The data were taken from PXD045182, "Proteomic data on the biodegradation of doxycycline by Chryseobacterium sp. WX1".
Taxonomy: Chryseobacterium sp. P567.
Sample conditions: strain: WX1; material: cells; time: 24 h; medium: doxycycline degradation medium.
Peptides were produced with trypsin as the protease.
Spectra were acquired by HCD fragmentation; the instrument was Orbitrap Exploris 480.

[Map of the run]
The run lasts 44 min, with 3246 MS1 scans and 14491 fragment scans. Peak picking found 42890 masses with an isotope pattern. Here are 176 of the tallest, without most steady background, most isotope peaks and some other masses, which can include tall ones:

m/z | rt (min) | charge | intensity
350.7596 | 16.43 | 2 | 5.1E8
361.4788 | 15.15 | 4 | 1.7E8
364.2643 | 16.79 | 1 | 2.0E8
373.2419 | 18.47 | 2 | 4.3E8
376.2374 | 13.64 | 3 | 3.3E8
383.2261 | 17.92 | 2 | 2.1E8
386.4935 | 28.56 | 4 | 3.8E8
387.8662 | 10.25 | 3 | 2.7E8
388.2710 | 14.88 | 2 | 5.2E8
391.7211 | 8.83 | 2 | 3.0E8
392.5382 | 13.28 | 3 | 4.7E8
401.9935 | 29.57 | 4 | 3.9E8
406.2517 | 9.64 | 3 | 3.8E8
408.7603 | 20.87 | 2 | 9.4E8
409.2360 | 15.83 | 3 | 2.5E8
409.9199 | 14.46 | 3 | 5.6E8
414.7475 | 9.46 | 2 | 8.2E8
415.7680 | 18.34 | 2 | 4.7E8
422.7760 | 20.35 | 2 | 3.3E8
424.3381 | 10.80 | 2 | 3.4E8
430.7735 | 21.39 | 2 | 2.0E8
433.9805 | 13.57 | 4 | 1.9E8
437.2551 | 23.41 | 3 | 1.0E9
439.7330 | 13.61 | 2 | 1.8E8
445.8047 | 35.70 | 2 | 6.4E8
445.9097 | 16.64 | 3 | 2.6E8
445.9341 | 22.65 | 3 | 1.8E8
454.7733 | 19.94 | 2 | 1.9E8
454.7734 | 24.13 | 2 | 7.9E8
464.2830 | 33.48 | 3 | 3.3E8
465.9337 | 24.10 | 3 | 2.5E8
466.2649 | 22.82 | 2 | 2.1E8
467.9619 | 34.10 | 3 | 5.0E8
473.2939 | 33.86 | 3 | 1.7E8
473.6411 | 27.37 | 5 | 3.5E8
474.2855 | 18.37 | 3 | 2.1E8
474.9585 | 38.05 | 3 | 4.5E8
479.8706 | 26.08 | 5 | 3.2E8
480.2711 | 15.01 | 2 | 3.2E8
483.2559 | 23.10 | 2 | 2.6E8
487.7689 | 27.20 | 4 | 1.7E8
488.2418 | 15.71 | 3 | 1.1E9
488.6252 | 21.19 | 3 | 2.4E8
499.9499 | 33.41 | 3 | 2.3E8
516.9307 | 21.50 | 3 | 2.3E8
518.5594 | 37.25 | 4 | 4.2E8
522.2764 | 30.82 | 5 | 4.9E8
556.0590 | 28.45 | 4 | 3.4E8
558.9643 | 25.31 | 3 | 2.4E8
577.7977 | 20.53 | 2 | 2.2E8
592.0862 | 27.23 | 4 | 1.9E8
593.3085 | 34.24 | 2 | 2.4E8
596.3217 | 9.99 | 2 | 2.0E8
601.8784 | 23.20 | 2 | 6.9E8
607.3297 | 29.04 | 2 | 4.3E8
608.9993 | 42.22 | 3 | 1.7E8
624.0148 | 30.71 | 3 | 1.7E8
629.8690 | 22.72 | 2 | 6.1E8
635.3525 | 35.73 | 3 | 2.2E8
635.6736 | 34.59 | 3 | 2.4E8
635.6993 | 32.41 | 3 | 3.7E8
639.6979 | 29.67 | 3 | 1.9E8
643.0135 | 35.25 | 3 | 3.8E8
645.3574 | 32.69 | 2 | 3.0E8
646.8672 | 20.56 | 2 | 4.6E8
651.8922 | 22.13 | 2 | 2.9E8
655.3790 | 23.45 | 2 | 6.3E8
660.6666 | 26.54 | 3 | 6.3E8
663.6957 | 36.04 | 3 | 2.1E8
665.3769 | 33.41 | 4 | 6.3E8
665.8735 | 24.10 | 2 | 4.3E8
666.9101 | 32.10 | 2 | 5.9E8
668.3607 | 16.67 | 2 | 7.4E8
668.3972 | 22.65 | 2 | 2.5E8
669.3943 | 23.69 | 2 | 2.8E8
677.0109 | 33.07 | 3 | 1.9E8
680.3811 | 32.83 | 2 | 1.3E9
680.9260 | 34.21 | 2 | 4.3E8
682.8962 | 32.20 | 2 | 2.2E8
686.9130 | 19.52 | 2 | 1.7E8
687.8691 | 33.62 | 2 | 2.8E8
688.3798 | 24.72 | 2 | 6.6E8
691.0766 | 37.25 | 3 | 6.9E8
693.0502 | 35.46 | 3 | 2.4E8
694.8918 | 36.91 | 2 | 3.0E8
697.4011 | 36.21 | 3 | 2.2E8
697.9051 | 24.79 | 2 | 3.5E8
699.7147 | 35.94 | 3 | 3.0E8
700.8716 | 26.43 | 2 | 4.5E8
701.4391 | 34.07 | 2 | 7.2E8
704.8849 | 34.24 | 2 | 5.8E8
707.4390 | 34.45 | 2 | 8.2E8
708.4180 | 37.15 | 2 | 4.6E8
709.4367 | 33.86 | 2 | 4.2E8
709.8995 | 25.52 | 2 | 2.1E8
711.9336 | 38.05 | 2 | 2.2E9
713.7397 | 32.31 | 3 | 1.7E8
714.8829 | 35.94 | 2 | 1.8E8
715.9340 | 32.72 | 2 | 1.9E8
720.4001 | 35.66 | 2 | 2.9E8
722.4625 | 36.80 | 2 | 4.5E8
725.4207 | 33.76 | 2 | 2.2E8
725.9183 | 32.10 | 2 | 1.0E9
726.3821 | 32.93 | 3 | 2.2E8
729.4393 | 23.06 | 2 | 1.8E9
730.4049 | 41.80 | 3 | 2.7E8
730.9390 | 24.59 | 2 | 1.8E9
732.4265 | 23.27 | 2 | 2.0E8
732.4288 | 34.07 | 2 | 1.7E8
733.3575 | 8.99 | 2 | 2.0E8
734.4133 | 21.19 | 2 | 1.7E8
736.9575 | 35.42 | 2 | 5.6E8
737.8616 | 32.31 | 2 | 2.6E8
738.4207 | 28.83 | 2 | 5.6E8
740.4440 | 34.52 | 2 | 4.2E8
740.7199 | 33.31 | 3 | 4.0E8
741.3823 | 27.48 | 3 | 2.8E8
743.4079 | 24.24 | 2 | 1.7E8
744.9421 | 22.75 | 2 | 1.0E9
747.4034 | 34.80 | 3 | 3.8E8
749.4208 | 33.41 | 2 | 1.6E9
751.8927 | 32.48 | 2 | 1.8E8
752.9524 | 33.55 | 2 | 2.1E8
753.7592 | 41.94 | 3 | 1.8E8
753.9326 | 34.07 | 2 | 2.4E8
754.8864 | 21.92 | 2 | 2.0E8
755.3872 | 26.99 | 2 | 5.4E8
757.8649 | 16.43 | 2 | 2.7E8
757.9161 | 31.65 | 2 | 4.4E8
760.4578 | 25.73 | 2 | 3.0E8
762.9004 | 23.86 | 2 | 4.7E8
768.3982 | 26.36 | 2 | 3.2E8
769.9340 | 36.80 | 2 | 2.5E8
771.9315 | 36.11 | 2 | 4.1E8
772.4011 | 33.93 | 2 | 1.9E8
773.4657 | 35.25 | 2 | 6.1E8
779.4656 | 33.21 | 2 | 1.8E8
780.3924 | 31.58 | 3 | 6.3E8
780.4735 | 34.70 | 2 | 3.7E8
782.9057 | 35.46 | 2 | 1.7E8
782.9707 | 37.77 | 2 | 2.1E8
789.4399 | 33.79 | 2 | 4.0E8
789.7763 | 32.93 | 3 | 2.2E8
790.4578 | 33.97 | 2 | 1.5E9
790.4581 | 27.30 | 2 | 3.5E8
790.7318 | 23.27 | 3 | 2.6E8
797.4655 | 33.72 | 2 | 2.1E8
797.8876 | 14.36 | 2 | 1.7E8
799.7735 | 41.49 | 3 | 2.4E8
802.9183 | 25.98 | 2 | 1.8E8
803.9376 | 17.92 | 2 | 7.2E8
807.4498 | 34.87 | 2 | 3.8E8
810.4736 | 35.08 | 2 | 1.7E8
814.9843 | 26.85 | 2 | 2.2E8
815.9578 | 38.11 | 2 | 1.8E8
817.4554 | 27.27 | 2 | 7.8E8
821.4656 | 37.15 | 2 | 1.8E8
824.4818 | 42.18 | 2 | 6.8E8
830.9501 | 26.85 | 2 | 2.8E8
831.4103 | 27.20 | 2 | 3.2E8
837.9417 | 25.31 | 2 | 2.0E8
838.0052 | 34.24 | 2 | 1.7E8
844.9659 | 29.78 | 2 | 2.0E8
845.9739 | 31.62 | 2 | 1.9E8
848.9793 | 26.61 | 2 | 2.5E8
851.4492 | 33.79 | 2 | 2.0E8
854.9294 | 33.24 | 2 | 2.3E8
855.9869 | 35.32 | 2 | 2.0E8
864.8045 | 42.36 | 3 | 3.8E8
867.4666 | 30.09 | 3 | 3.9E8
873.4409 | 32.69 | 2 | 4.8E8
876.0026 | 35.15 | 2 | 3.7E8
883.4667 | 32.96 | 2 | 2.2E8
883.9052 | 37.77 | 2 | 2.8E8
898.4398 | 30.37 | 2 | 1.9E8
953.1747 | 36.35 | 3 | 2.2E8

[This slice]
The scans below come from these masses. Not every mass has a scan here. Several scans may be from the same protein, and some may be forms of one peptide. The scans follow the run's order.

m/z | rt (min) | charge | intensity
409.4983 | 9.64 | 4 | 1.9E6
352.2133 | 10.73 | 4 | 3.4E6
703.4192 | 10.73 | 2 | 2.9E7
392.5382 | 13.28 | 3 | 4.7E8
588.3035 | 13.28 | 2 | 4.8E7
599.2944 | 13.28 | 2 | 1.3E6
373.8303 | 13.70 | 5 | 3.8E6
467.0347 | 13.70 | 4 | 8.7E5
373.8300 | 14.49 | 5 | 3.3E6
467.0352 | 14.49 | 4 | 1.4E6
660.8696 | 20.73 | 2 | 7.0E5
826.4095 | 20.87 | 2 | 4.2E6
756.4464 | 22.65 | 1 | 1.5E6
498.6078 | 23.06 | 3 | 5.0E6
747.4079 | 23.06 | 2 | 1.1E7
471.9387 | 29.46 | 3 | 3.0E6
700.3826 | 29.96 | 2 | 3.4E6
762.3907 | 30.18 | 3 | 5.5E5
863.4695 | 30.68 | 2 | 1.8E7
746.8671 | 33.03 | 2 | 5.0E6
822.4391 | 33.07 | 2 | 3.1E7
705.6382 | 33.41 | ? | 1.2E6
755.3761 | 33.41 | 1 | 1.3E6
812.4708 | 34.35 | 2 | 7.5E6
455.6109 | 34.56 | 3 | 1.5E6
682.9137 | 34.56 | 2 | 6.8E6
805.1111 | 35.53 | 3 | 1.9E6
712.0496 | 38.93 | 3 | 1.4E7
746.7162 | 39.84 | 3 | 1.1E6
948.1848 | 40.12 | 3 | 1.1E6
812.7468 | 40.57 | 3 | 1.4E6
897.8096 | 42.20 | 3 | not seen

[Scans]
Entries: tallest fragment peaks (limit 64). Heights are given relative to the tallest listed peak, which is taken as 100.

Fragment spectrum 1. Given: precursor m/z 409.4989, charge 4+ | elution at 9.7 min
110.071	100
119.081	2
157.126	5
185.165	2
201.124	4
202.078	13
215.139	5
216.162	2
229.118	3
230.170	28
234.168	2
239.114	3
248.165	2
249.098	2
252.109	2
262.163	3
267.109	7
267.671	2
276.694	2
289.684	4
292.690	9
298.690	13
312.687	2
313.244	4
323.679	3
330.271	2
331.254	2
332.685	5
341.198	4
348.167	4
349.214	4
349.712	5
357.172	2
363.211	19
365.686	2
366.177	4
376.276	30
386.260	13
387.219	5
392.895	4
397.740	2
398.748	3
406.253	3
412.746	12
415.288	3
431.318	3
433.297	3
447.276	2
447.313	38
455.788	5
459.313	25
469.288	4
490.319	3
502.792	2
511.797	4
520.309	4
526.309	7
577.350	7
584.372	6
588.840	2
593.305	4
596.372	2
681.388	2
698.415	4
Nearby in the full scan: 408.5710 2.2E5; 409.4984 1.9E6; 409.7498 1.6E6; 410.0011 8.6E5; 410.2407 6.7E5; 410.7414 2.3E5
ID: TK(tmt)HEVINHAK(tmt)
Assignment confidence: 0.99
Not ruled out: none
Source protein: Zinc ribbon domain (EU348_08440, A0A411DLF6, Chryseobacterium indologenes)
Interpreted peaks:
376.276,y1
447.313,y2
584.372,y3
292.690,y3(2+)
698.415,y4
349.712,y4(2+)
406.253,y5(2+)
455.788,y6(2+)
520.309,y7(2+)
588.840,y8(2+)
392.895,y8(3+)
459.313,b2
596.372,b3
298.690,b3(2+)
363.211,b4(2+)
412.746,b5(2+)
469.288,b6(2+)
526.309,b7(2+)
681.388,y4-NH3
341.198,y4-NH3(2+)
397.740,y5-NH3(2+)
447.276,y6-NH3(2+)
511.797,y7-NH3(2+)
289.684,b3-H2O(2+)
431.318,a2
201.124,int. EV-CO
229.118,int. EV
239.114,int. HE-CO
249.098,int. HE-H2O
252.109,int. NH
267.109,int. HE
348.167,int. HEV-H2O
366.177,int. HEV
110.071,imm. H
230.170,tag ion

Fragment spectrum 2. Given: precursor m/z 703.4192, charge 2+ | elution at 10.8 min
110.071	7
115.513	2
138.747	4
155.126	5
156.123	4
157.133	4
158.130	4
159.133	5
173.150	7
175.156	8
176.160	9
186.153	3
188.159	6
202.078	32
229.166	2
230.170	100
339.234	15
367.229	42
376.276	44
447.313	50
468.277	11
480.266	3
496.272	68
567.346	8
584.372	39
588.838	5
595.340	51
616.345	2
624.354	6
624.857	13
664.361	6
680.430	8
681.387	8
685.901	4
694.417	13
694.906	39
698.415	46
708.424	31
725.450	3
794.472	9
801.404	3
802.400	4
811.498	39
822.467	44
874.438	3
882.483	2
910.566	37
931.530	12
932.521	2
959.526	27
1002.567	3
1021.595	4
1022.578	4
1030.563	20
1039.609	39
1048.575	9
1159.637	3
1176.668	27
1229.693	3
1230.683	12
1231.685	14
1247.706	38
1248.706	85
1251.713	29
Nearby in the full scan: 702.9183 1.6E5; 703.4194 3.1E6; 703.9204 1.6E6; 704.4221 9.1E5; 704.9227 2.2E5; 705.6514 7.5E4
Relative to scan 1, this peptide measures about 229.14 Da lighter. Shared peaks include scan 1's y1, y2, y3 and y4. Moved by the same mass: scan 1's b3 to 367.229 (b1 here).
ID: (tmt)-HEVINHAK(tmt)
Assignment confidence: 0.99
Not ruled out: none
Source protein: Zinc ribbon domain (EU348_08440, A0A411DLF6, Chryseobacterium indologenes)
Interpreted peaks:
376.276,y1
447.313,y2
584.372,y3
698.415,y4
811.498,y5
910.566,y6
1039.609,y7
367.229,b1
496.272,b2
595.340,b3
708.424,b4
822.467,b5
959.526,b6
480.266,b6(2+)
1030.563,b7
681.387,y4-NH3
794.472,y5-NH3
1021.595,y7-H2O
1022.578,y7-NH3
339.234,a1
468.277,a2
567.346,a3
680.430,a4
931.530,a6
1002.567,a7
694.417,parent-H2O(2+)
694.906,parent-NH3(2+)
110.071,imm. H
230.170,tag ion

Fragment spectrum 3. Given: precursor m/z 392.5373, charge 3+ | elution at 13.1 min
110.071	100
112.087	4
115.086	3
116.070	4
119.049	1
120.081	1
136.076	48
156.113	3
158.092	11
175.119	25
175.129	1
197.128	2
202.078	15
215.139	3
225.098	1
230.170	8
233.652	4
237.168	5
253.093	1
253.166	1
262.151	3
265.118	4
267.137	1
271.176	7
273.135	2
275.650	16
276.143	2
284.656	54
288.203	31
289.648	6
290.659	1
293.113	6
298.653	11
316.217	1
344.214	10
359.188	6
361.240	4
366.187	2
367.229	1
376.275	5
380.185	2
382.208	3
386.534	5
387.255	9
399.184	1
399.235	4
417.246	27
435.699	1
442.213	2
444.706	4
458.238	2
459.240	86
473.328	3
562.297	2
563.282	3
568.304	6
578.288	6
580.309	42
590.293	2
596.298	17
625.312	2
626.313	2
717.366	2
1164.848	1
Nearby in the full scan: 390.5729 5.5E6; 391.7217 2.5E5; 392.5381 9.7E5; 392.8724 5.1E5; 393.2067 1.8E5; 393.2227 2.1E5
ID: (tmt)-NDHYELR
Assignment confidence: 0.99
Not ruled out: none
Source protein: C-type lysozyme inhibitor domain-containing protein (EU348_04980, A0A411DJL9, Chryseobacterium indologenes)
Interpreted peaks:
175.119,y1
288.203,y2
417.246,y3
580.309,y4
290.659,y4(2+)
717.366,y5
359.188,y5(2+)
344.214,b1
459.240,b2
596.298,b3
298.653,b3(2+)
380.185,b4(2+)
444.706,b5(2+)
158.092,y1-NH3
271.176,y2-NH3
399.235,y3-H2O
562.297,y4-H2O
563.282,y4-NH3
442.213,b2-NH3
578.288,b3-H2O
289.648,b3-H2O(2+)
435.699,b5-H2O(2+)
316.217,a1
568.304,a3
386.534,parent-H2O(3+)
225.098,int. DH-CO
253.093,int. DH
265.118,int. YE-CO
293.113,int. YE
110.071,imm. H
112.087,imm. R-NH3
136.076,imm. Y
230.170,tag ion

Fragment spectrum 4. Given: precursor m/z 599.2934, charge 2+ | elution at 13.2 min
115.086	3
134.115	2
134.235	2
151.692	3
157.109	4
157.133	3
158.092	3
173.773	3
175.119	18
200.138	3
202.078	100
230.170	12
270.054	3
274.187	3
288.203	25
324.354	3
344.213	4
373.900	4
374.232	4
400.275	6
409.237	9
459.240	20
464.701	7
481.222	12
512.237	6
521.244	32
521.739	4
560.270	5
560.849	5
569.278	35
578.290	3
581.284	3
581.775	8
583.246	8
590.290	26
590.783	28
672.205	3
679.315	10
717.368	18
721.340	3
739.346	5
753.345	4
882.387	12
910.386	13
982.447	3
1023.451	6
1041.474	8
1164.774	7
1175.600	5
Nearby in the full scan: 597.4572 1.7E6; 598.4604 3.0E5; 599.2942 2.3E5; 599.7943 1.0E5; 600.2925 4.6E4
Relative to scan 3, this peptide measures about 21.98 Da heavier. Shared peaks include that scan's b1, y1, y2 and y5. Shifted by that mass: that scan's b2 to 481.222.
ID: (tmt)-NDHYELR and a sodium ion in place of a proton (+21.982 Da), position not fixed by the fragments
Assignment confidence: 0.90
Not ruled out: none
Source protein: C-type lysozyme inhibitor domain-containing protein (EU348_04980, A0A411DJL9, Chryseobacterium indologenes)
Interpreted peaks:
175.119,y1
288.203,y2
717.368,y5
344.213,b1
481.222,b2
910.386,b5
512.237,b6(2+)
157.109,y1-H2O
158.092,y1-NH3
882.387,a5
590.290,parent-H2O(2+)
590.783,parent-NH3(2+)
230.170,tag ion

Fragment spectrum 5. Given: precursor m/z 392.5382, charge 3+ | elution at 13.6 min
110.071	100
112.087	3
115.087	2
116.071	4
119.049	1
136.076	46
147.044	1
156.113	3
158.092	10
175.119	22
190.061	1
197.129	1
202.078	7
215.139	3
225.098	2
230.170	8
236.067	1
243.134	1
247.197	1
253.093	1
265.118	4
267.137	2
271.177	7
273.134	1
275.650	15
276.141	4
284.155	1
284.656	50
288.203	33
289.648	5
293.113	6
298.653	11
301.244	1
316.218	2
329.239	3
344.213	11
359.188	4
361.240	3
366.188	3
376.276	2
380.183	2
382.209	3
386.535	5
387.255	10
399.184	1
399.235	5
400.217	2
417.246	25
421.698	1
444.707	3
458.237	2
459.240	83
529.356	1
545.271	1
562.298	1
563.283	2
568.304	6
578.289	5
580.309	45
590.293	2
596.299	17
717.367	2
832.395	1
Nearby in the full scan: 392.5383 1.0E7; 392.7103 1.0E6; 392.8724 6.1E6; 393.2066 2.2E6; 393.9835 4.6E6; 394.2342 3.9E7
Same precursor as scan 3. Shared peaks include scan 3's b4(2+), b5(2+), y1, y2, y3, y4, y5 and y5(2+).
ID: (tmt)-NDHYELR
Assignment confidence: 0.99
Not ruled out: none
Source protein: C-type lysozyme inhibitor domain-containing protein (EU348_04980, A0A411DJL9, Chryseobacterium indologenes)
Interpreted peaks:
175.119,y1
288.203,y2
417.246,y3
580.309,y4
717.367,y5
359.188,y5(2+)
832.395,y6
344.213,b1
459.240,b2
596.299,b3
298.653,b3(2+)
380.183,b4(2+)
444.707,b5(2+)
158.092,y1-NH3
271.177,y2-NH3
399.235,y3-H2O
400.217,y3-NH3
562.298,y4-H2O
563.283,y4-NH3
578.289,b3-H2O
289.648,b3-H2O(2+)
316.218,a1
568.304,a3
386.535,parent-H2O(3+)
215.139,int. EL-CO
225.098,int. DH-CO
243.134,int. EL
253.093,int. DH
265.118,int. YE-CO
293.113,int. YE
110.071,imm. H
112.087,imm. R-NH3
136.076,imm. Y
230.170,tag ion

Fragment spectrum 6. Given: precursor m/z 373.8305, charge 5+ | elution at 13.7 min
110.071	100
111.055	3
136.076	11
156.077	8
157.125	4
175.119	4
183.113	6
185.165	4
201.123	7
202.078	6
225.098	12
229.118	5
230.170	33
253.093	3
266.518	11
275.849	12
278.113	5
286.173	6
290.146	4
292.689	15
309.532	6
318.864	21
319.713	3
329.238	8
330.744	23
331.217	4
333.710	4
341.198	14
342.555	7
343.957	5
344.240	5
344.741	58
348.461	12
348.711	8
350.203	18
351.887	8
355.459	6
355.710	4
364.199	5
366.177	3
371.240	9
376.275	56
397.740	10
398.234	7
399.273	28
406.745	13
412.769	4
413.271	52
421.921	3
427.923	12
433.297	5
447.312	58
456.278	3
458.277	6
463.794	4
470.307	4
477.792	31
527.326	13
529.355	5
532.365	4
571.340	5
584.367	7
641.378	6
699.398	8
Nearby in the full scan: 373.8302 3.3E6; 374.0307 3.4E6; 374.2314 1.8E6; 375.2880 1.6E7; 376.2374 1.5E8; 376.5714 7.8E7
Against scan 1, this peptide measures about 230.15 Da heavier. Shared peaks include scan 1's y1, y2, y3 and y3(2+). Shifted by that mass, divided by the ion's charge: that scan's b7(2+) to 641.378.
ID: (tmt)-TK(tmt)HEVIN(deam)HAK(tmt)
Assignment confidence: 0.99
Not ruled out: none
Source protein: Zinc ribbon domain (EU348_08440, A0A411DLF6, Chryseobacterium indologenes)
Interpreted peaks:
376.275,y1
447.312,y2
584.367,y3
292.689,y3(2+)
699.398,y4
350.203,y4(2+)
406.745,y5(2+)
456.278,y6(2+)
331.217,b1
344.741,b2(2+)
413.271,b3(2+)
275.849,b3(3+)
477.792,b4(2+)
318.864,b4(3+)
527.326,b5(2+)
351.887,b5(3+)
641.378,b7(2+)
427.923,b7(3+)
398.234,y5-NH3(2+)
201.123,int. EV-CO
225.098,int. N(deam)H-CO
229.118,int. EV
253.093,int. N(deam)H
366.177,int. HEV
110.071,imm. H
230.170,tag ion

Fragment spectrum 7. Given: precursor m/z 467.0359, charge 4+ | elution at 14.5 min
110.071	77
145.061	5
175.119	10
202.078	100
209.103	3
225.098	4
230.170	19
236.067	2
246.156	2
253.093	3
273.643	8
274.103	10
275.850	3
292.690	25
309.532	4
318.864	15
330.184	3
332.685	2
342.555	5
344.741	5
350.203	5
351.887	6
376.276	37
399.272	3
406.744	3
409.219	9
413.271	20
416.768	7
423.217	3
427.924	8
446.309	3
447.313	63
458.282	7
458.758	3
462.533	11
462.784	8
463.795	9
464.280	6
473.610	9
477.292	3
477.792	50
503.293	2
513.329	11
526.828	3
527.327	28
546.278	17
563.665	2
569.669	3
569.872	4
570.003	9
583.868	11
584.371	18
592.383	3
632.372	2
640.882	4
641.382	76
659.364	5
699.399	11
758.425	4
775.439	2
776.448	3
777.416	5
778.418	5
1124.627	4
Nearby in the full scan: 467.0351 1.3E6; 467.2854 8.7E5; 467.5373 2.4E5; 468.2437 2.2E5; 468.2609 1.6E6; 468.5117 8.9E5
Same neutral mass as scan 6, in a different charge state. Shared peaks include that scan's b7(3+), y1, y2, y3, y3(2+), y4, y4(2+) and y5(2+).
ID: (tmt)-TK(tmt)HEVIN(deam)HAK(tmt)
Assignment confidence: 0.99
Not ruled out: none
Source protein: Zinc ribbon domain (EU348_08440, A0A411DLF6, Chryseobacterium indologenes)
Interpreted peaks:
376.276,y1
447.313,y2
584.371,y3
292.690,y3(2+)
699.399,y4
350.203,y4(2+)
406.744,y5(2+)
344.741,b2(2+)
413.271,b3(2+)
275.850,b3(3+)
477.792,b4(2+)
318.864,b4(3+)
527.327,b5(2+)
351.887,b5(3+)
583.868,b6(2+)
641.382,b7(2+)
427.924,b7(3+)
473.610,b8(3+)
632.372,b7-H2O(2+)
462.533,parent-H2O(4+)
462.784,parent-NH3(4+)
209.103,int. HA
225.098,int. N(deam)H-CO
253.093,int. N(deam)H
110.071,imm. H
230.170,tag ion

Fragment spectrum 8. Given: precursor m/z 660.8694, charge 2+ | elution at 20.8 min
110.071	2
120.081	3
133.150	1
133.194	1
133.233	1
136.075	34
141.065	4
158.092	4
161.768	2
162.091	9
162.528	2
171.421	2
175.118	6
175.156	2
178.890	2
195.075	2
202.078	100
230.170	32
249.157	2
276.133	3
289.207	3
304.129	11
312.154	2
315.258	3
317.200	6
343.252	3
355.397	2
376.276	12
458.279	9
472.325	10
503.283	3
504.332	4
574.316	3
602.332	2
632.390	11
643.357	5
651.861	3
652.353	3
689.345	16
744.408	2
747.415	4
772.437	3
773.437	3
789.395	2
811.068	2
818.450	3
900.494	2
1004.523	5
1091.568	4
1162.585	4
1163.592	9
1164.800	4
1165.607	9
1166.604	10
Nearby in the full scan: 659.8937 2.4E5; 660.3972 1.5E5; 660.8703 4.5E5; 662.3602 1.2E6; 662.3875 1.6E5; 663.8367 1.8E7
ID: (tmt)-SWADQQK(tmt)
Assignment confidence: 0.99
Not ruled out: none
Source protein: Phospholipase C, phosphocholine-specific (EU348_01440, A0A411DHY5, Chryseobacterium indologenes)
Interpreted peaks:
376.276,y1
504.332,y2
632.390,y3
747.415,y4
818.450,y5
1004.523,y6
317.200,b1
503.283,b2
574.316,b3
689.345,b4
289.207,a1
651.861,parent-H2O(2+)
652.353,parent-NH3(2+)
230.170,tag ion

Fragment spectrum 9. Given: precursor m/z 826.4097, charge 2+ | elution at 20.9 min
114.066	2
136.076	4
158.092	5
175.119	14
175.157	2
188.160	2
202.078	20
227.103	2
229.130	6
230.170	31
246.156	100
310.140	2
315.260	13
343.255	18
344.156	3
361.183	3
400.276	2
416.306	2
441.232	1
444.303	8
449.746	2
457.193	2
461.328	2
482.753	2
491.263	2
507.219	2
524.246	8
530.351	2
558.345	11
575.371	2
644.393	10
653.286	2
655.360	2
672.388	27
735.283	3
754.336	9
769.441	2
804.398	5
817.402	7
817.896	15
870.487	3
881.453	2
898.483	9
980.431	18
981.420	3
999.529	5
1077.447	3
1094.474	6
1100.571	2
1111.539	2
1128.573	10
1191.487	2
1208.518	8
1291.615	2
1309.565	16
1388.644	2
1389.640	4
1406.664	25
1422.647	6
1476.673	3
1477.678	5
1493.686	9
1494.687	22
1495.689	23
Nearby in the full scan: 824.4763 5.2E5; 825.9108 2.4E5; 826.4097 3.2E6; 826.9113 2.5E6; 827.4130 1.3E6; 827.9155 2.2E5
ID: (tmt)-LTNNPETEYDAR
Assignment confidence: 0.99
Not ruled out: none
Source protein: Efflux RND transporter periplasmic adaptor subunit (EU348_12645, A0A411DNW3, Chryseobacterium indologenes)
Interpreted peaks:
175.119,y1
246.156,y2
361.183,y3
524.246,y4
653.286,y5
754.336,y6
980.431,y8
1094.474,y9
1208.518,y10
1309.565,y11
343.255,b1
444.303,b2
558.345,b3
672.388,b4
769.441,b5
898.483,b6
999.529,b7
1128.573,b8
1406.664,b10
158.092,y1-NH3
229.130,y2-NH3
344.156,y3-NH3
507.219,y4-NH3
1077.447,y9-NH3
1191.487,y10-NH3
655.360,b4-NH3
881.453,b6-NH3
1111.539,b8-NH3
1388.644,b10-H2O
1389.640,b10-NH3
315.260,a1
416.306,a2
530.351,a3
644.393,a4
870.487,a6
1100.571,a8
817.402,parent-H2O(2+)
817.896,parent-NH3(2+)
227.103,int. PE
457.193,int. PETE
735.283,int. PETEYD
136.076,imm. Y
230.170,tag ion

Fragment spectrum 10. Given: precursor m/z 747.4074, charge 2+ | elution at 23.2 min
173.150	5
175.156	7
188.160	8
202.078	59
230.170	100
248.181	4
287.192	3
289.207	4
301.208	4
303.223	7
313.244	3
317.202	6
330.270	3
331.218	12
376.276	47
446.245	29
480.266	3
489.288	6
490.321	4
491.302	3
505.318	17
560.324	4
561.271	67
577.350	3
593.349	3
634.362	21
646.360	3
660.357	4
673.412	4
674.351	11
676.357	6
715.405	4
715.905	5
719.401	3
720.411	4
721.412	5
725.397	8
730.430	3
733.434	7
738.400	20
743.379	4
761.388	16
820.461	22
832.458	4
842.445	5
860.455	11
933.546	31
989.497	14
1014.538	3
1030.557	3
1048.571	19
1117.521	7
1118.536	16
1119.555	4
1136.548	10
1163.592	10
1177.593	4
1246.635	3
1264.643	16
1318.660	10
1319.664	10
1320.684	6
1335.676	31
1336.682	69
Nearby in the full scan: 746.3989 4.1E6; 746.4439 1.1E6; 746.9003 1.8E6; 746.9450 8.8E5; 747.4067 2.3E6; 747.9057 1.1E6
ID: (tmt)-TN(deam)DISVEEK(tmt)
Assignment confidence: 0.99
Not ruled out: none
Source protein: Zinc ribbon domain (EU348_08440, A0A411DLF6, Chryseobacterium indologenes)
Interpreted peaks:
376.276,y1
505.318,y2
634.362,y3
733.434,y4
820.461,y5
933.546,y6
1048.571,y7
1163.592,y8
331.218,b1
446.245,b2
561.271,b3
674.351,b4
761.388,b5
860.455,b6
989.497,b7
1118.536,b8
1030.557,y7-H2O
743.379,b5-H2O
842.445,b6-H2O
303.223,a1
646.360,a4
832.458,a6
738.400,parent-H2O(2+)
230.170,tag ion

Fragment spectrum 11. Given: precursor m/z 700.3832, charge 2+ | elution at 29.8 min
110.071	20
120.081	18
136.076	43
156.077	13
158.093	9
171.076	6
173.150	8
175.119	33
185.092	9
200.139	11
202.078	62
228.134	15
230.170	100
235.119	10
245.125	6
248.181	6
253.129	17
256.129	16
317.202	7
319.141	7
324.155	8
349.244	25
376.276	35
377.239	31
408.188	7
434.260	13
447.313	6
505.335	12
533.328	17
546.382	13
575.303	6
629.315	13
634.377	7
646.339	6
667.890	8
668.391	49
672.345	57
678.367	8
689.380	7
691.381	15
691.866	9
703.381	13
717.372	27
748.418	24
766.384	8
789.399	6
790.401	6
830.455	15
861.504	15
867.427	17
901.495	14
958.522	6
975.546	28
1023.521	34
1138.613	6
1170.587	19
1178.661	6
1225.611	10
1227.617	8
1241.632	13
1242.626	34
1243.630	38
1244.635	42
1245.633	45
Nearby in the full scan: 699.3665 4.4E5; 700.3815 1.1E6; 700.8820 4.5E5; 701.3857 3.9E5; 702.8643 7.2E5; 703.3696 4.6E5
ID: (tmt)-FGVTGGLNYSR
Assignment confidence: 0.99
Not ruled out: none
Source protein: PorT family protein (EU348_04925, A0A411DJL2, Chryseobacterium indologenes)
Interpreted peaks:
175.119,y1
766.384,y7
867.427,y8
1023.521,y10
377.239,b1
434.260,b2
533.328,b3
634.377,b4
748.418,b6
861.504,b7
975.546,b8
1138.613,b9
158.093,y1-NH3
245.125,y2-NH3
408.188,y3-NH3
958.522,b8-NH3
349.244,a1
505.335,a3
691.381,parent-H2O(2+)
691.866,parent-NH3(2+)
228.134,int. GGL
120.081,imm. F
136.076,imm. Y
230.170,tag ion

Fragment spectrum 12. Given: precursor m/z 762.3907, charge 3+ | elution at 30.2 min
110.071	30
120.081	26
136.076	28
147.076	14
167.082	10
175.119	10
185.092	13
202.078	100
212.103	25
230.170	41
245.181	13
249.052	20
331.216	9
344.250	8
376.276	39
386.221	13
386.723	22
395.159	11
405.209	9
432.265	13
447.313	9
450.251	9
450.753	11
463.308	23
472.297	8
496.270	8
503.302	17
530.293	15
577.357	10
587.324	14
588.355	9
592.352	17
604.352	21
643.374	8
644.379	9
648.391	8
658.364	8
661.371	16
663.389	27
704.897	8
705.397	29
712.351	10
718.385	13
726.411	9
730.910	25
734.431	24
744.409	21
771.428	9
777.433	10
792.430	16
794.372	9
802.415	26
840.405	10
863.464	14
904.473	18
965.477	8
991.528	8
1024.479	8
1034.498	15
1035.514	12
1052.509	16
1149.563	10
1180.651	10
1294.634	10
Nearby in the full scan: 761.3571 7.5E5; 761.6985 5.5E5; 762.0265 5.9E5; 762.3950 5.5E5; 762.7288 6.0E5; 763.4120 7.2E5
ID: (tmt)-EIN(deam)SQYSLEQAEAESK(tmt)
Assignment confidence: 0.98
Not ruled out: none
Source protein: Lipopolysaccharide export system ATP-binding protein LptB (lptB, A0A411DJI5, Chryseobacterium indologenes)
Interpreted peaks:
376.276,y1
463.308,y2
592.352,y3
663.389,y4
792.430,y5
863.464,y6
991.528,y7
496.270,y7(2+)
472.297,b2
587.324,b3
802.415,b5
965.477,b6
1052.509,b7
1294.634,b9
1034.498,b7-H2O
331.216,a1
136.076,imm. Y
230.170,tag ion

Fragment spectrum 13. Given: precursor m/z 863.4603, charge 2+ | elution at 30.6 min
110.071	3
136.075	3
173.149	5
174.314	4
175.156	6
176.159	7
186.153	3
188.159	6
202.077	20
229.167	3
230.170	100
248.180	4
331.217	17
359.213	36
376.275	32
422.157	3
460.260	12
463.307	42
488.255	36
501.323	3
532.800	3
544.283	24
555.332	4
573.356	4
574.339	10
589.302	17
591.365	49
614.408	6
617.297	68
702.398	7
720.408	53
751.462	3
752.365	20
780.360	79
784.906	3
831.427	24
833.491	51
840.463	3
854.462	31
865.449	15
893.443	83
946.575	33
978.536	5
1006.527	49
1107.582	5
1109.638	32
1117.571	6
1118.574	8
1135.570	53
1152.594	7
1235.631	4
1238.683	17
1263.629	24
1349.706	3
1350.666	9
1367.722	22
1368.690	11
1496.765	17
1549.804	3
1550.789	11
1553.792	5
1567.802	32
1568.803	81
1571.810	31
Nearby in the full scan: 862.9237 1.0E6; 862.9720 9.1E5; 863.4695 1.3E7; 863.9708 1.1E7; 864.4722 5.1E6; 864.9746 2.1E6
ID: (tmt)-EEEYLLEQSK(tmt)
Assignment confidence: 0.45
Not ruled out: (tmt)-EEEYLIEQSK(tmt) (confidence 0.45)
Source protein: Zinc ribbon domain (EU348_08440, A0A411DLF6, Chryseobacterium indologenes)
Interpreted peaks for the first candidate:
376.275,y1
463.307,y2
591.365,y3
720.408,y4
833.491,y5
946.575,y6
1109.638,y7
1238.683,y8
1367.722,y9
359.213,b1
488.255,b2
617.297,b3
780.360,b4
893.443,b5
1006.527,b6
1135.570,b7
1263.629,b8
1350.666,b9
573.356,y3-H2O
574.339,y3-NH3
702.398,y4-H2O
1349.706,y9-H2O
331.217,a1
460.260,a2
589.302,a3
752.365,a4
865.449,a5
978.536,a6
1107.582,a7
1235.631,a8
854.462,parent-H2O(2+)
422.157,int. EEY
136.075,imm. Y
230.170,tag ion

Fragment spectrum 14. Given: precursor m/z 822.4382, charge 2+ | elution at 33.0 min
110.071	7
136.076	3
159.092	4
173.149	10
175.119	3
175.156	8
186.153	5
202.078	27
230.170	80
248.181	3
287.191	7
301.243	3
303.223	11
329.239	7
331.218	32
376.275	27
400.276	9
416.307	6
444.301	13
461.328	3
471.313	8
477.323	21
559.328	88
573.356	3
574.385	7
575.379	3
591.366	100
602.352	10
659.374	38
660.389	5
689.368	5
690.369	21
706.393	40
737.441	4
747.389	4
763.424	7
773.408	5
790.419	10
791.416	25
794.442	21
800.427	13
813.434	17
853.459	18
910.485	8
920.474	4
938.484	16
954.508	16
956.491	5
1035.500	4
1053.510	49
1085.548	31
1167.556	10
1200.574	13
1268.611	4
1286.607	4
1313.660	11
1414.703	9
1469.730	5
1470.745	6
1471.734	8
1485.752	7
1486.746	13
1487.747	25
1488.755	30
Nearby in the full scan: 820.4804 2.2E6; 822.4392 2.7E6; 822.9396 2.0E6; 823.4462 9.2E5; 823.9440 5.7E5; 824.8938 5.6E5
ID: (tmt)-TLDMTFN(deam)NTK(tmt)
Assignment confidence: 0.99
Not ruled out: none
Source protein: C-type lysozyme inhibitor domain-containing protein (EU348_04980, A0A411DJL9, Chryseobacterium indologenes)
Interpreted peaks:
376.275,y1
477.323,y2
591.366,y3
706.393,y4
853.459,y5
954.508,y6
1085.548,y7
1200.574,y8
1313.660,y9
331.218,b1
444.301,b2
559.328,b3
690.369,b4
791.416,b5
938.484,b6
1053.510,b7
1167.556,b8
1268.611,b9
573.356,y3-H2O
689.368,y4-NH3
773.408,b5-H2O
920.474,b6-H2O
1035.500,b7-H2O
303.223,a1
416.307,a2
763.424,a5
910.485,a6
813.434,parent-H2O(2+)
230.170,tag ion

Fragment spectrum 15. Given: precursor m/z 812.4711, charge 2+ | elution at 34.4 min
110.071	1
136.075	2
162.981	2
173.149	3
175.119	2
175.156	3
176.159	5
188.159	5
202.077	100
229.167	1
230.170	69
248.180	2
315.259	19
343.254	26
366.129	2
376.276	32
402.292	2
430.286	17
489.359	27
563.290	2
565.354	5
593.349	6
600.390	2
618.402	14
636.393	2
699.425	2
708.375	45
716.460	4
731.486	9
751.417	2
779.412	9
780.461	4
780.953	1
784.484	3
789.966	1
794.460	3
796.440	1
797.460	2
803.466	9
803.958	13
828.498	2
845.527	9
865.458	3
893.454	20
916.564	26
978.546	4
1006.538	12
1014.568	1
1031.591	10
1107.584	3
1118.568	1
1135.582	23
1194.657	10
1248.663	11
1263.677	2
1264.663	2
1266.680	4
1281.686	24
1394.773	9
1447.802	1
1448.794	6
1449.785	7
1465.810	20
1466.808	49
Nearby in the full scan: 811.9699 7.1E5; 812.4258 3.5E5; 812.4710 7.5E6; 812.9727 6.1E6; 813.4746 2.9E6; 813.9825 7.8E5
ID: (tmt)-LSYDANLELK(tmt)
Assignment confidence: 0.99
Not ruled out: none
Source protein: Uncharacterized protein (EU348_05820, A0A411DK37, Chryseobacterium indologenes)
Interpreted peaks:
376.276,y1
489.359,y2
618.402,y3
731.486,y4
845.527,y5
916.564,y6
1031.591,y7
1194.657,y8
1281.686,y9
343.254,b1
430.286,b2
593.349,b3
708.375,b4
779.412,b5
893.454,b6
1006.538,b7
1135.582,b8
1248.663,b9
600.390,y3-H2O
828.498,y5-NH3
1014.568,y7-NH3
1263.677,y9-H2O
1264.663,y9-NH3
315.259,a1
402.292,a2
565.354,a3
751.417,a5
865.458,a6
978.546,a7
1107.584,a8
803.466,parent-H2O(2+)
803.958,parent-NH3(2+)
366.129,int. SYD
136.075,imm. Y
230.170,tag ion

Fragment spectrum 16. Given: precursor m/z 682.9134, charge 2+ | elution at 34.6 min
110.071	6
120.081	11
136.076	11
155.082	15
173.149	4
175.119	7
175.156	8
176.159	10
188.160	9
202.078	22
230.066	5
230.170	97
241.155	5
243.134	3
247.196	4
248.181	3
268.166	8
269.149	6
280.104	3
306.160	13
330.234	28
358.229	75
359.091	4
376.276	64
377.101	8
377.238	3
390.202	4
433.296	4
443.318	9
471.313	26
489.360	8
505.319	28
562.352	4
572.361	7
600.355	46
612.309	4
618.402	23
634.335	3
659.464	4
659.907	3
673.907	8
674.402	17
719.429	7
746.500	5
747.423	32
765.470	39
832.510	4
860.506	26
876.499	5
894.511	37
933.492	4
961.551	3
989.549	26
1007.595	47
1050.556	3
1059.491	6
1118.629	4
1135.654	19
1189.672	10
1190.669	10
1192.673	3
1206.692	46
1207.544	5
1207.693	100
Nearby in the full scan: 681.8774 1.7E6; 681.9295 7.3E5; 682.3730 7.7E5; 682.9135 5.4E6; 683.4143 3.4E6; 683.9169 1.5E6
ID: (tmt)-QIEFLEK(tmt)
Assignment confidence: 0.90
Not ruled out: none
Source protein: VWA domain-containing protein (EU348_14485, A0A411DU82, Chryseobacterium indologenes)
Interpreted peaks:
376.276,y1
505.319,y2
618.402,y3
765.470,y4
894.511,y5
1007.595,y6
358.229,b1
471.313,b2
600.355,b3
747.423,b4
860.506,b5
989.549,b6
876.499,y5-H2O
330.234,a1
443.318,a2
572.361,a3
719.429,a4
832.510,a5
961.551,a6
673.907,parent-H2O(2+)
674.402,parent-NH3(2+)
243.134,int. IE
390.202,int. IEF
120.081,imm. F
230.170,tag ion

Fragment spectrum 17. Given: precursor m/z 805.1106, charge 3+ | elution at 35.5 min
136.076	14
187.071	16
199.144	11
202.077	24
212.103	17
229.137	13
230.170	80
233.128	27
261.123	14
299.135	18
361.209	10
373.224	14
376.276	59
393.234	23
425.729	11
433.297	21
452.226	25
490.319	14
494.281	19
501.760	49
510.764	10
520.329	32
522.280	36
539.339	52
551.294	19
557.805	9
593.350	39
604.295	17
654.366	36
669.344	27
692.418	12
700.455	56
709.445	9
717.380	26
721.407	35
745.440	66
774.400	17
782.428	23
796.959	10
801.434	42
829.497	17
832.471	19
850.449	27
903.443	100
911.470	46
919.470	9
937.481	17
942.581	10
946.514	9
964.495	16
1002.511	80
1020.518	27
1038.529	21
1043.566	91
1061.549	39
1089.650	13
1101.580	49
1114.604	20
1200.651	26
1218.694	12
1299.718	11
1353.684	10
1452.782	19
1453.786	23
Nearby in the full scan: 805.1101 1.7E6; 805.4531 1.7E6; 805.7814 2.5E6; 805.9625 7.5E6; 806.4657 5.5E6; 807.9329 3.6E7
ID: (tmt)-MNEIGEVVVVAPNSPQSGK(tmt)
Assignment confidence: 0.99
Not ruled out: none
Source protein: 5'-nucleotidase SurE (surE, A0A411DS38, Chryseobacterium indologenes)
Interpreted peaks:
376.276,y1
433.297,y2
520.329,y3
745.440,y5
373.224,y5(2+)
832.471,y6
946.514,y7
1043.566,y8
1114.604,y9
557.805,y9(2+)
361.209,b1
604.295,b3
717.380,b4
774.400,b5
903.443,b6
1002.511,b7
1101.580,b8
1200.651,b9
1299.718,b10
187.071,int. GE
199.144,int. VV
212.103,int. PN
299.135,int. PNS
230.170,tag ion

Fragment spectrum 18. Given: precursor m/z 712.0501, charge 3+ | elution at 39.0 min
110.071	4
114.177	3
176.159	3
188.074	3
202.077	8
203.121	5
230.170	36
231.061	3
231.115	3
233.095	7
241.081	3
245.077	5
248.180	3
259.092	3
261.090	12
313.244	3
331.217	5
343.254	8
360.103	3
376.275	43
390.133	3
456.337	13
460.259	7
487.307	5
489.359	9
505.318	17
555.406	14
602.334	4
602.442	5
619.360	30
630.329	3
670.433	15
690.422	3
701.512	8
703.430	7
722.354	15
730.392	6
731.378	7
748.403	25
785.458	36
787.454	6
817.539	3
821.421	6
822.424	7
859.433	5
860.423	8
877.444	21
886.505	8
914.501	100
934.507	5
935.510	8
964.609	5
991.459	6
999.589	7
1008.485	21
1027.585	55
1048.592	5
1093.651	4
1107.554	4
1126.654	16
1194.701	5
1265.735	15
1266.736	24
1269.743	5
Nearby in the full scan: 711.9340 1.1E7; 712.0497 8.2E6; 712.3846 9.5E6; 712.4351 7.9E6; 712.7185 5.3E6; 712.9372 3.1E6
ID: (tmt)-ILVDDELVMEENEK(tmt)
Assignment confidence: 0.99
Not ruled out: none
Source protein: Zinc ribbon domain (EU348_08440, A0A411DLF6, Chryseobacterium indologenes)
Interpreted peaks:
376.275,y1
505.318,y2
619.360,y3
748.403,y4
877.444,y5
1008.485,y6
1107.554,y7
343.254,b1
456.337,b2
555.406,b3
670.433,b4
785.458,b5
914.501,b6
1027.585,b7
1126.654,b8
487.307,y2-H2O
602.334,y3-NH3
730.392,y4-H2O
731.378,y4-NH3
859.433,y5-H2O
860.423,y5-NH3
991.459,y6-NH3
886.505,a6
999.589,a7
203.121,int. VM-CO
231.061,int. DD
231.115,int. VM
233.095,int. ME-CO
241.081,int. EE-H2O
245.077,int. DE
259.092,int. EE
261.090,int. ME
360.103,int. DDE
390.133,int. MEE
230.170,tag ion
Probably mixed in: (tmt)-TEFDVILK(tmt)/2 at m/z 711.93, with b2 460.259, y2 489.359, y3 602.442, y4 701.512, b4 722.354, b5 821.421, b6 934.507

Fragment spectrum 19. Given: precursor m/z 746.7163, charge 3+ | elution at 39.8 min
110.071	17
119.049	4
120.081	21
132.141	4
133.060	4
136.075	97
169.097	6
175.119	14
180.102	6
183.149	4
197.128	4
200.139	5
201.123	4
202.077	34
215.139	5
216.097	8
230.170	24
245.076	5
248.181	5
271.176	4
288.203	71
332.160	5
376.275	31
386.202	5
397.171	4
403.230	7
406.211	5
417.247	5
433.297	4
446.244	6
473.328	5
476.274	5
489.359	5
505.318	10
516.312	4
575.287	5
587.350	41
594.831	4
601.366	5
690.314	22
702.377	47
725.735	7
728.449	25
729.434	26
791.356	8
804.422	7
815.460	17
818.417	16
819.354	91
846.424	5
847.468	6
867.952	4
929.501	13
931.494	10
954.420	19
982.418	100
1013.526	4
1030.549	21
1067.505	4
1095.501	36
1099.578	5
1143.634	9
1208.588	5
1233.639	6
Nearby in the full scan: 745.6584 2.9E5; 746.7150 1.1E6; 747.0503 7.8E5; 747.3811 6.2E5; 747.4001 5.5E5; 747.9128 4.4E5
ID: (tmt)-TDEDEYILTNIN(deam)AIDLR
Assignment confidence: 0.99
Not ruled out: none
Source protein: ATP-dependent Clp protease ATP-binding subunit ClpX (clpX, A0AAJ1R5V8, Chryseobacterium gambrini)
Interpreted peaks:
175.119,y1
288.203,y2
403.230,y3
516.312,y4
587.350,y5
702.377,y6
815.460,y7
929.501,y8
1030.549,y9
1143.634,y10
446.244,b2
575.287,b3
690.314,b4
819.354,b5
982.418,b6
1095.501,b7
1208.588,b8
271.176,y2-NH3
386.202,y3-NH3
1013.526,y9-NH3
791.356,a5
954.420,a6
1067.505,a7
197.128,int. LT-H2O
215.139,int. LT
216.097,int. TN
245.076,int. DE
136.075,imm. Y
230.170,tag ion

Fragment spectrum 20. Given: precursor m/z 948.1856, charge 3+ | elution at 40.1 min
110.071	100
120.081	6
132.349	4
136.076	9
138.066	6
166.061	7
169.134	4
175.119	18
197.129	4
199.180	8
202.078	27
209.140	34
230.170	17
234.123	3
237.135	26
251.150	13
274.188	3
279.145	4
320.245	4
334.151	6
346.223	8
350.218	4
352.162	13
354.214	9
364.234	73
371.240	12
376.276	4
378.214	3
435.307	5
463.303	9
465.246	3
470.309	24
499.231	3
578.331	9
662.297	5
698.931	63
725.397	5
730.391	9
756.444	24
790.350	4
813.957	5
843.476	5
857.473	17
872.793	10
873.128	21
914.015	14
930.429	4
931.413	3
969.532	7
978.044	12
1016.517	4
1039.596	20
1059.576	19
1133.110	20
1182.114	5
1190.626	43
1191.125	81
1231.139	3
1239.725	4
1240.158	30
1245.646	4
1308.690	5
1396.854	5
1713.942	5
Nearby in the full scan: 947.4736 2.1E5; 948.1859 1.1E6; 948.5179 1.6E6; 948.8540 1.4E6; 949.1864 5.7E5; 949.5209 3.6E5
ID: ILHVDFYQLSDDK(tmt)PVIMEVPVR
Assignment confidence: 0.99
Not ruled out: none
Source protein: Large ribosomal subunit protein bL25 (rplY, A0A1Z3W7D0, Chryseobacterium indologenes)
Interpreted peaks:
175.119,y1
274.188,y2
371.240,y3
470.309,y4
730.391,y6
843.476,y7
1039.596,y9
1396.854,y10
698.931,y10(2+)
756.444,y11(2+)
813.957,y12(2+)
1713.942,y13
857.473,y13(2+)
914.015,y14(2+)
978.044,y15(2+)
1059.576,y16(2+)
1133.110,y17(2+)
1190.626,y18(2+)
1240.158,y19(2+)
1308.690,y20(2+)
872.793,y20(3+)
364.234,b3
463.303,b4
578.331,b5
725.397,b6
1016.517,b8
354.214,y3-NH3
969.532,y15-NH3(2+)
1182.114,y18-NH3(2+)
346.223,b3-H2O
199.180,a2
435.307,a4
169.134,int. PV-CO
197.129,int. PV
209.140,int. HV-CO
237.135,int. HV
251.150,int. LH
350.218,int. LHV
352.162,int. HVD
465.246,int. LHVD
499.231,int. HVDF
110.071,imm. H
120.081,imm. F
136.076,imm. Y
230.170,tag ion
873.128,y20(3+) M+1
1191.125,y18(2+) M+1

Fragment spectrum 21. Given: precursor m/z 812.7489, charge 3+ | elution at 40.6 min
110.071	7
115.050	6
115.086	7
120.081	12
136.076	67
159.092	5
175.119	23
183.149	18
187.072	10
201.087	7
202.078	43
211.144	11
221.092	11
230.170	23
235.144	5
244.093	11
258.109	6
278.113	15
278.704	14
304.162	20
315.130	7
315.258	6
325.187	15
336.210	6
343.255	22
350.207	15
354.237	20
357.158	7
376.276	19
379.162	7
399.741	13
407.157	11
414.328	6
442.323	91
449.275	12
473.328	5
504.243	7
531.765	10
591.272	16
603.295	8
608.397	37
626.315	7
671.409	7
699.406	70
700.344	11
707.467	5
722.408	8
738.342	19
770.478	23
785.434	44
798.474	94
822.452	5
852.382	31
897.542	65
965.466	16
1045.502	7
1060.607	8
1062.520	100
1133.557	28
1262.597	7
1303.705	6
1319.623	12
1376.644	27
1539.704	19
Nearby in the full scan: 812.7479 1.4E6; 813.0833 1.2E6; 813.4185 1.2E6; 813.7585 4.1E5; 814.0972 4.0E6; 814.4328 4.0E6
ID: (tmt)-LVPC(cam)VVYGGEAPLNFSAEER
Assignment confidence: 0.99
Not ruled out: none
Source protein: Large ribosomal subunit protein bL25 (rplY, A0A1Z3W7D0, Chryseobacterium indologenes)
Interpreted peaks:
175.119,y1
304.162,y2
504.243,y4
591.272,y5
738.342,y6
852.382,y7
965.466,y8
1062.520,y9
531.765,y9(2+)
1133.557,y10
1262.597,y11
1319.623,y12
1376.644,y13
1539.704,y14
343.255,b1
442.323,b2
699.406,b4
798.474,b5
897.542,b6
1060.607,b7
1045.502,y9-NH3
315.258,a1
414.328,a2
671.409,a4
770.478,a5
115.050,int. GG
183.149,int. PL-CO
187.072,int. GE
201.087,int. EA
211.144,int. PL
221.092,int. YG
244.093,int. GGE
258.109,int. GEA
278.113,int. YGG
315.130,int. GGEA
325.187,int. PLN
357.158,int. VPC(cam)
407.157,int. YGGE
120.081,imm. F
136.076,imm. Y
230.170,tag ion

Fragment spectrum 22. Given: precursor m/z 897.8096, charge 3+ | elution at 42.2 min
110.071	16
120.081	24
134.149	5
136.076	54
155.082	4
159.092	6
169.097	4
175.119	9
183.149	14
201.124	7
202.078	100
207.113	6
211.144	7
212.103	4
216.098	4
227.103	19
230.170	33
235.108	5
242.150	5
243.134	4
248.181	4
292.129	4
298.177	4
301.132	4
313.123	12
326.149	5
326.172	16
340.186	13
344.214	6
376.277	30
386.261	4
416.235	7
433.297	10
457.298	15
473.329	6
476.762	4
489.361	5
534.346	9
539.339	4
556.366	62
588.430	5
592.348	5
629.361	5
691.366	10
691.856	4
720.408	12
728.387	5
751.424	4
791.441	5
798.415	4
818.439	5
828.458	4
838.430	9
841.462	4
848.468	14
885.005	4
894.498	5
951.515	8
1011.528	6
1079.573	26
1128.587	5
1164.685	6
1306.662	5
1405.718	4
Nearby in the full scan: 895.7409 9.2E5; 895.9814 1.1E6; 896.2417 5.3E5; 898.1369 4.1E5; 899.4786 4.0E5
ID: (tmt)-AN(deam)QFFIQPEVLYYGAGETGK(tmt)
Assignment confidence: 0.95
Not ruled out: none
Source protein: PorT family protein (EU348_04925, A0A411DJL2, Chryseobacterium indologenes)
Interpreted peaks:
376.277,y1
433.297,y2
534.346,y3
720.408,y5
791.441,y6
848.468,y7
1011.528,y8
416.235,b2
691.366,b4
838.430,b5
951.515,b6
1079.573,b7
798.415,y13-NH3(2+)
292.129,int. YGA
326.172,int. PEV
120.081,imm. F
136.076,imm. Y
230.170,tag ion

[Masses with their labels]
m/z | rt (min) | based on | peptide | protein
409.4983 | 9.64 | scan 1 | TK(tmt)HEVINHAK(tmt) | Zinc ribbon domain (A0A411DLF6)
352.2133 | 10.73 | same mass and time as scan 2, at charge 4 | (tmt)-HEVINHAK(tmt) | Zinc ribbon domain (A0A411DLF6)
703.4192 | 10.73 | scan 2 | (tmt)-HEVINHAK(tmt) | Zinc ribbon domain (A0A411DLF6)
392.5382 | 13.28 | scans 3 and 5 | (tmt)-NDHYELR | C-type lysozyme inhibitor domain-containing protein (A0A411DJL9)
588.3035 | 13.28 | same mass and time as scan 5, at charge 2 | (tmt)-NDHYELR | C-type lysozyme inhibitor domain-containing protein (A0A411DJL9)
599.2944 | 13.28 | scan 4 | (tmt)-NDHYELR with a sodium ion in place of a proton (+21.982 Da); the site is not settled | C-type lysozyme inhibitor domain-containing protein (A0A411DJL9)
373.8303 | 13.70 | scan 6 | (tmt)-TK(tmt)HEVIN(deam)HAK(tmt) | Zinc ribbon domain (A0A411DLF6)
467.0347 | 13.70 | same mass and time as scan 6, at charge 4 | (tmt)-TK(tmt)HEVIN(deam)HAK(tmt) | Zinc ribbon domain (A0A411DLF6)
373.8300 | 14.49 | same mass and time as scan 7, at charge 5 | (tmt)-TK(tmt)HEVIN(deam)HAK(tmt) | Zinc ribbon domain (A0A411DLF6)
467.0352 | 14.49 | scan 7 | (tmt)-TK(tmt)HEVIN(deam)HAK(tmt) | Zinc ribbon domain (A0A411DLF6)
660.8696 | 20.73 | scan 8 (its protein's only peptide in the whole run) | (tmt)-SWADQQK(tmt) | Phospholipase C, phosphocholine-specific (A0A411DHY5) (rests on one peptide)
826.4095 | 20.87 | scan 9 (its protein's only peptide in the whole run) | (tmt)-LTNNPETEYDAR | Efflux RND transporter periplasmic adaptor subunit (A0A411DNW3) (rests on one peptide)
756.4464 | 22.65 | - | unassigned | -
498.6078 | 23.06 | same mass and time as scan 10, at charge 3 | (tmt)-TN(deam)DISVEEK(tmt) | Zinc ribbon domain (A0A411DLF6)
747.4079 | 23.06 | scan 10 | (tmt)-TN(deam)DISVEEK(tmt) | Zinc ribbon domain (A0A411DLF6)
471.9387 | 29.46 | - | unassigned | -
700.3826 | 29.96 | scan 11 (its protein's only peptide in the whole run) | (tmt)-FGVTGGLNYSR | PorT family protein (A0A411DJL2) (rests on one peptide)
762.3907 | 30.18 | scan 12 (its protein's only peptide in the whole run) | (tmt)-EIN(deam)SQYSLEQAEAESK(tmt) | lptB (rests on one peptide)
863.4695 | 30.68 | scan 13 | (tmt)-EEEYLLEQSK(tmt) (I or L uncertain) | Zinc ribbon domain (A0A411DLF6)
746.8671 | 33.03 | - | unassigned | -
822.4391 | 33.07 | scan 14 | (tmt)-TLDMTFN(deam)NTK(tmt) | C-type lysozyme inhibitor domain-containing protein (A0A411DJL9)
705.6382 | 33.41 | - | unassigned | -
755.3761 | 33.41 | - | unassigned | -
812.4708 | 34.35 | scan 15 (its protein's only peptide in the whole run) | (tmt)-LSYDANLELK(tmt) | Uncharacterized protein (A0A411DK37) (rests on one peptide)
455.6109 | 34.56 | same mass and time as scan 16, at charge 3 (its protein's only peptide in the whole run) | (tmt)-QIEFLEK(tmt) | VWA domain-containing protein (A0A411DU82) (rests on one peptide)
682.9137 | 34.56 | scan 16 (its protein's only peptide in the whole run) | (tmt)-QIEFLEK(tmt) | VWA domain-containing protein (A0A411DU82) (rests on one peptide)
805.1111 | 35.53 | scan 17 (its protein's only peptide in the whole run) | (tmt)-MNEIGEVVVVAPNSPQSGK(tmt) | surE (rests on one peptide)
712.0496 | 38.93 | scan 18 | (tmt)-ILVDDELVMEENEK(tmt) | Zinc ribbon domain (A0A411DLF6)
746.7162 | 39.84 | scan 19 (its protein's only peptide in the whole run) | (tmt)-TDEDEYILTNIN(deam)AIDLR | clpX (rests on one peptide)
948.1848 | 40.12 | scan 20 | ILHVDFYQLSDDK(tmt)PVIMEVPVR | rplY
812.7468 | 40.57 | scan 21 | (tmt)-LVPC(cam)VVYGGEAPLNFSAEER | rplY
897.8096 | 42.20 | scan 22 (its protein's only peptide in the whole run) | (tmt)-AN(deam)QFFIQPEVLYYGAGETGK(tmt) | PorT family protein (A0A411DJL2) (rests on one peptide)

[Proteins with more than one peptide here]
- Scans 1, 2, 6, 7, 10, 13 and 18: 5 peptides of Zinc ribbon domain (EU348_08440, A0A411DLF6, Chryseobacterium indologenes). These scans cover residues 4-12, 70-79, 164-173 and 238-251 of its 258 residues.
- Scans 3, 4, 5 and 14: 2 peptides of C-type lysozyme inhibitor domain-containing protein (EU348_04980, A0A411DJL9, Chryseobacterium indologenes). These scans cover residues 65-74 and 101-107 of its 125 residues.
- Scans 11 and 22: 2 peptides of PorT family protein (EU348_04925, A0A411DJL2, Chryseobacterium indologenes). These scans cover residues 27-37 and 64-83 of its 223 residues.
- Scans 20 and 21: 2 peptides of Large ribosomal subunit protein bL25 (rplY, A0A1Z3W7D0, Chryseobacterium indologenes). These scans cover residues 27-46 and 85-106 of its 217 residues.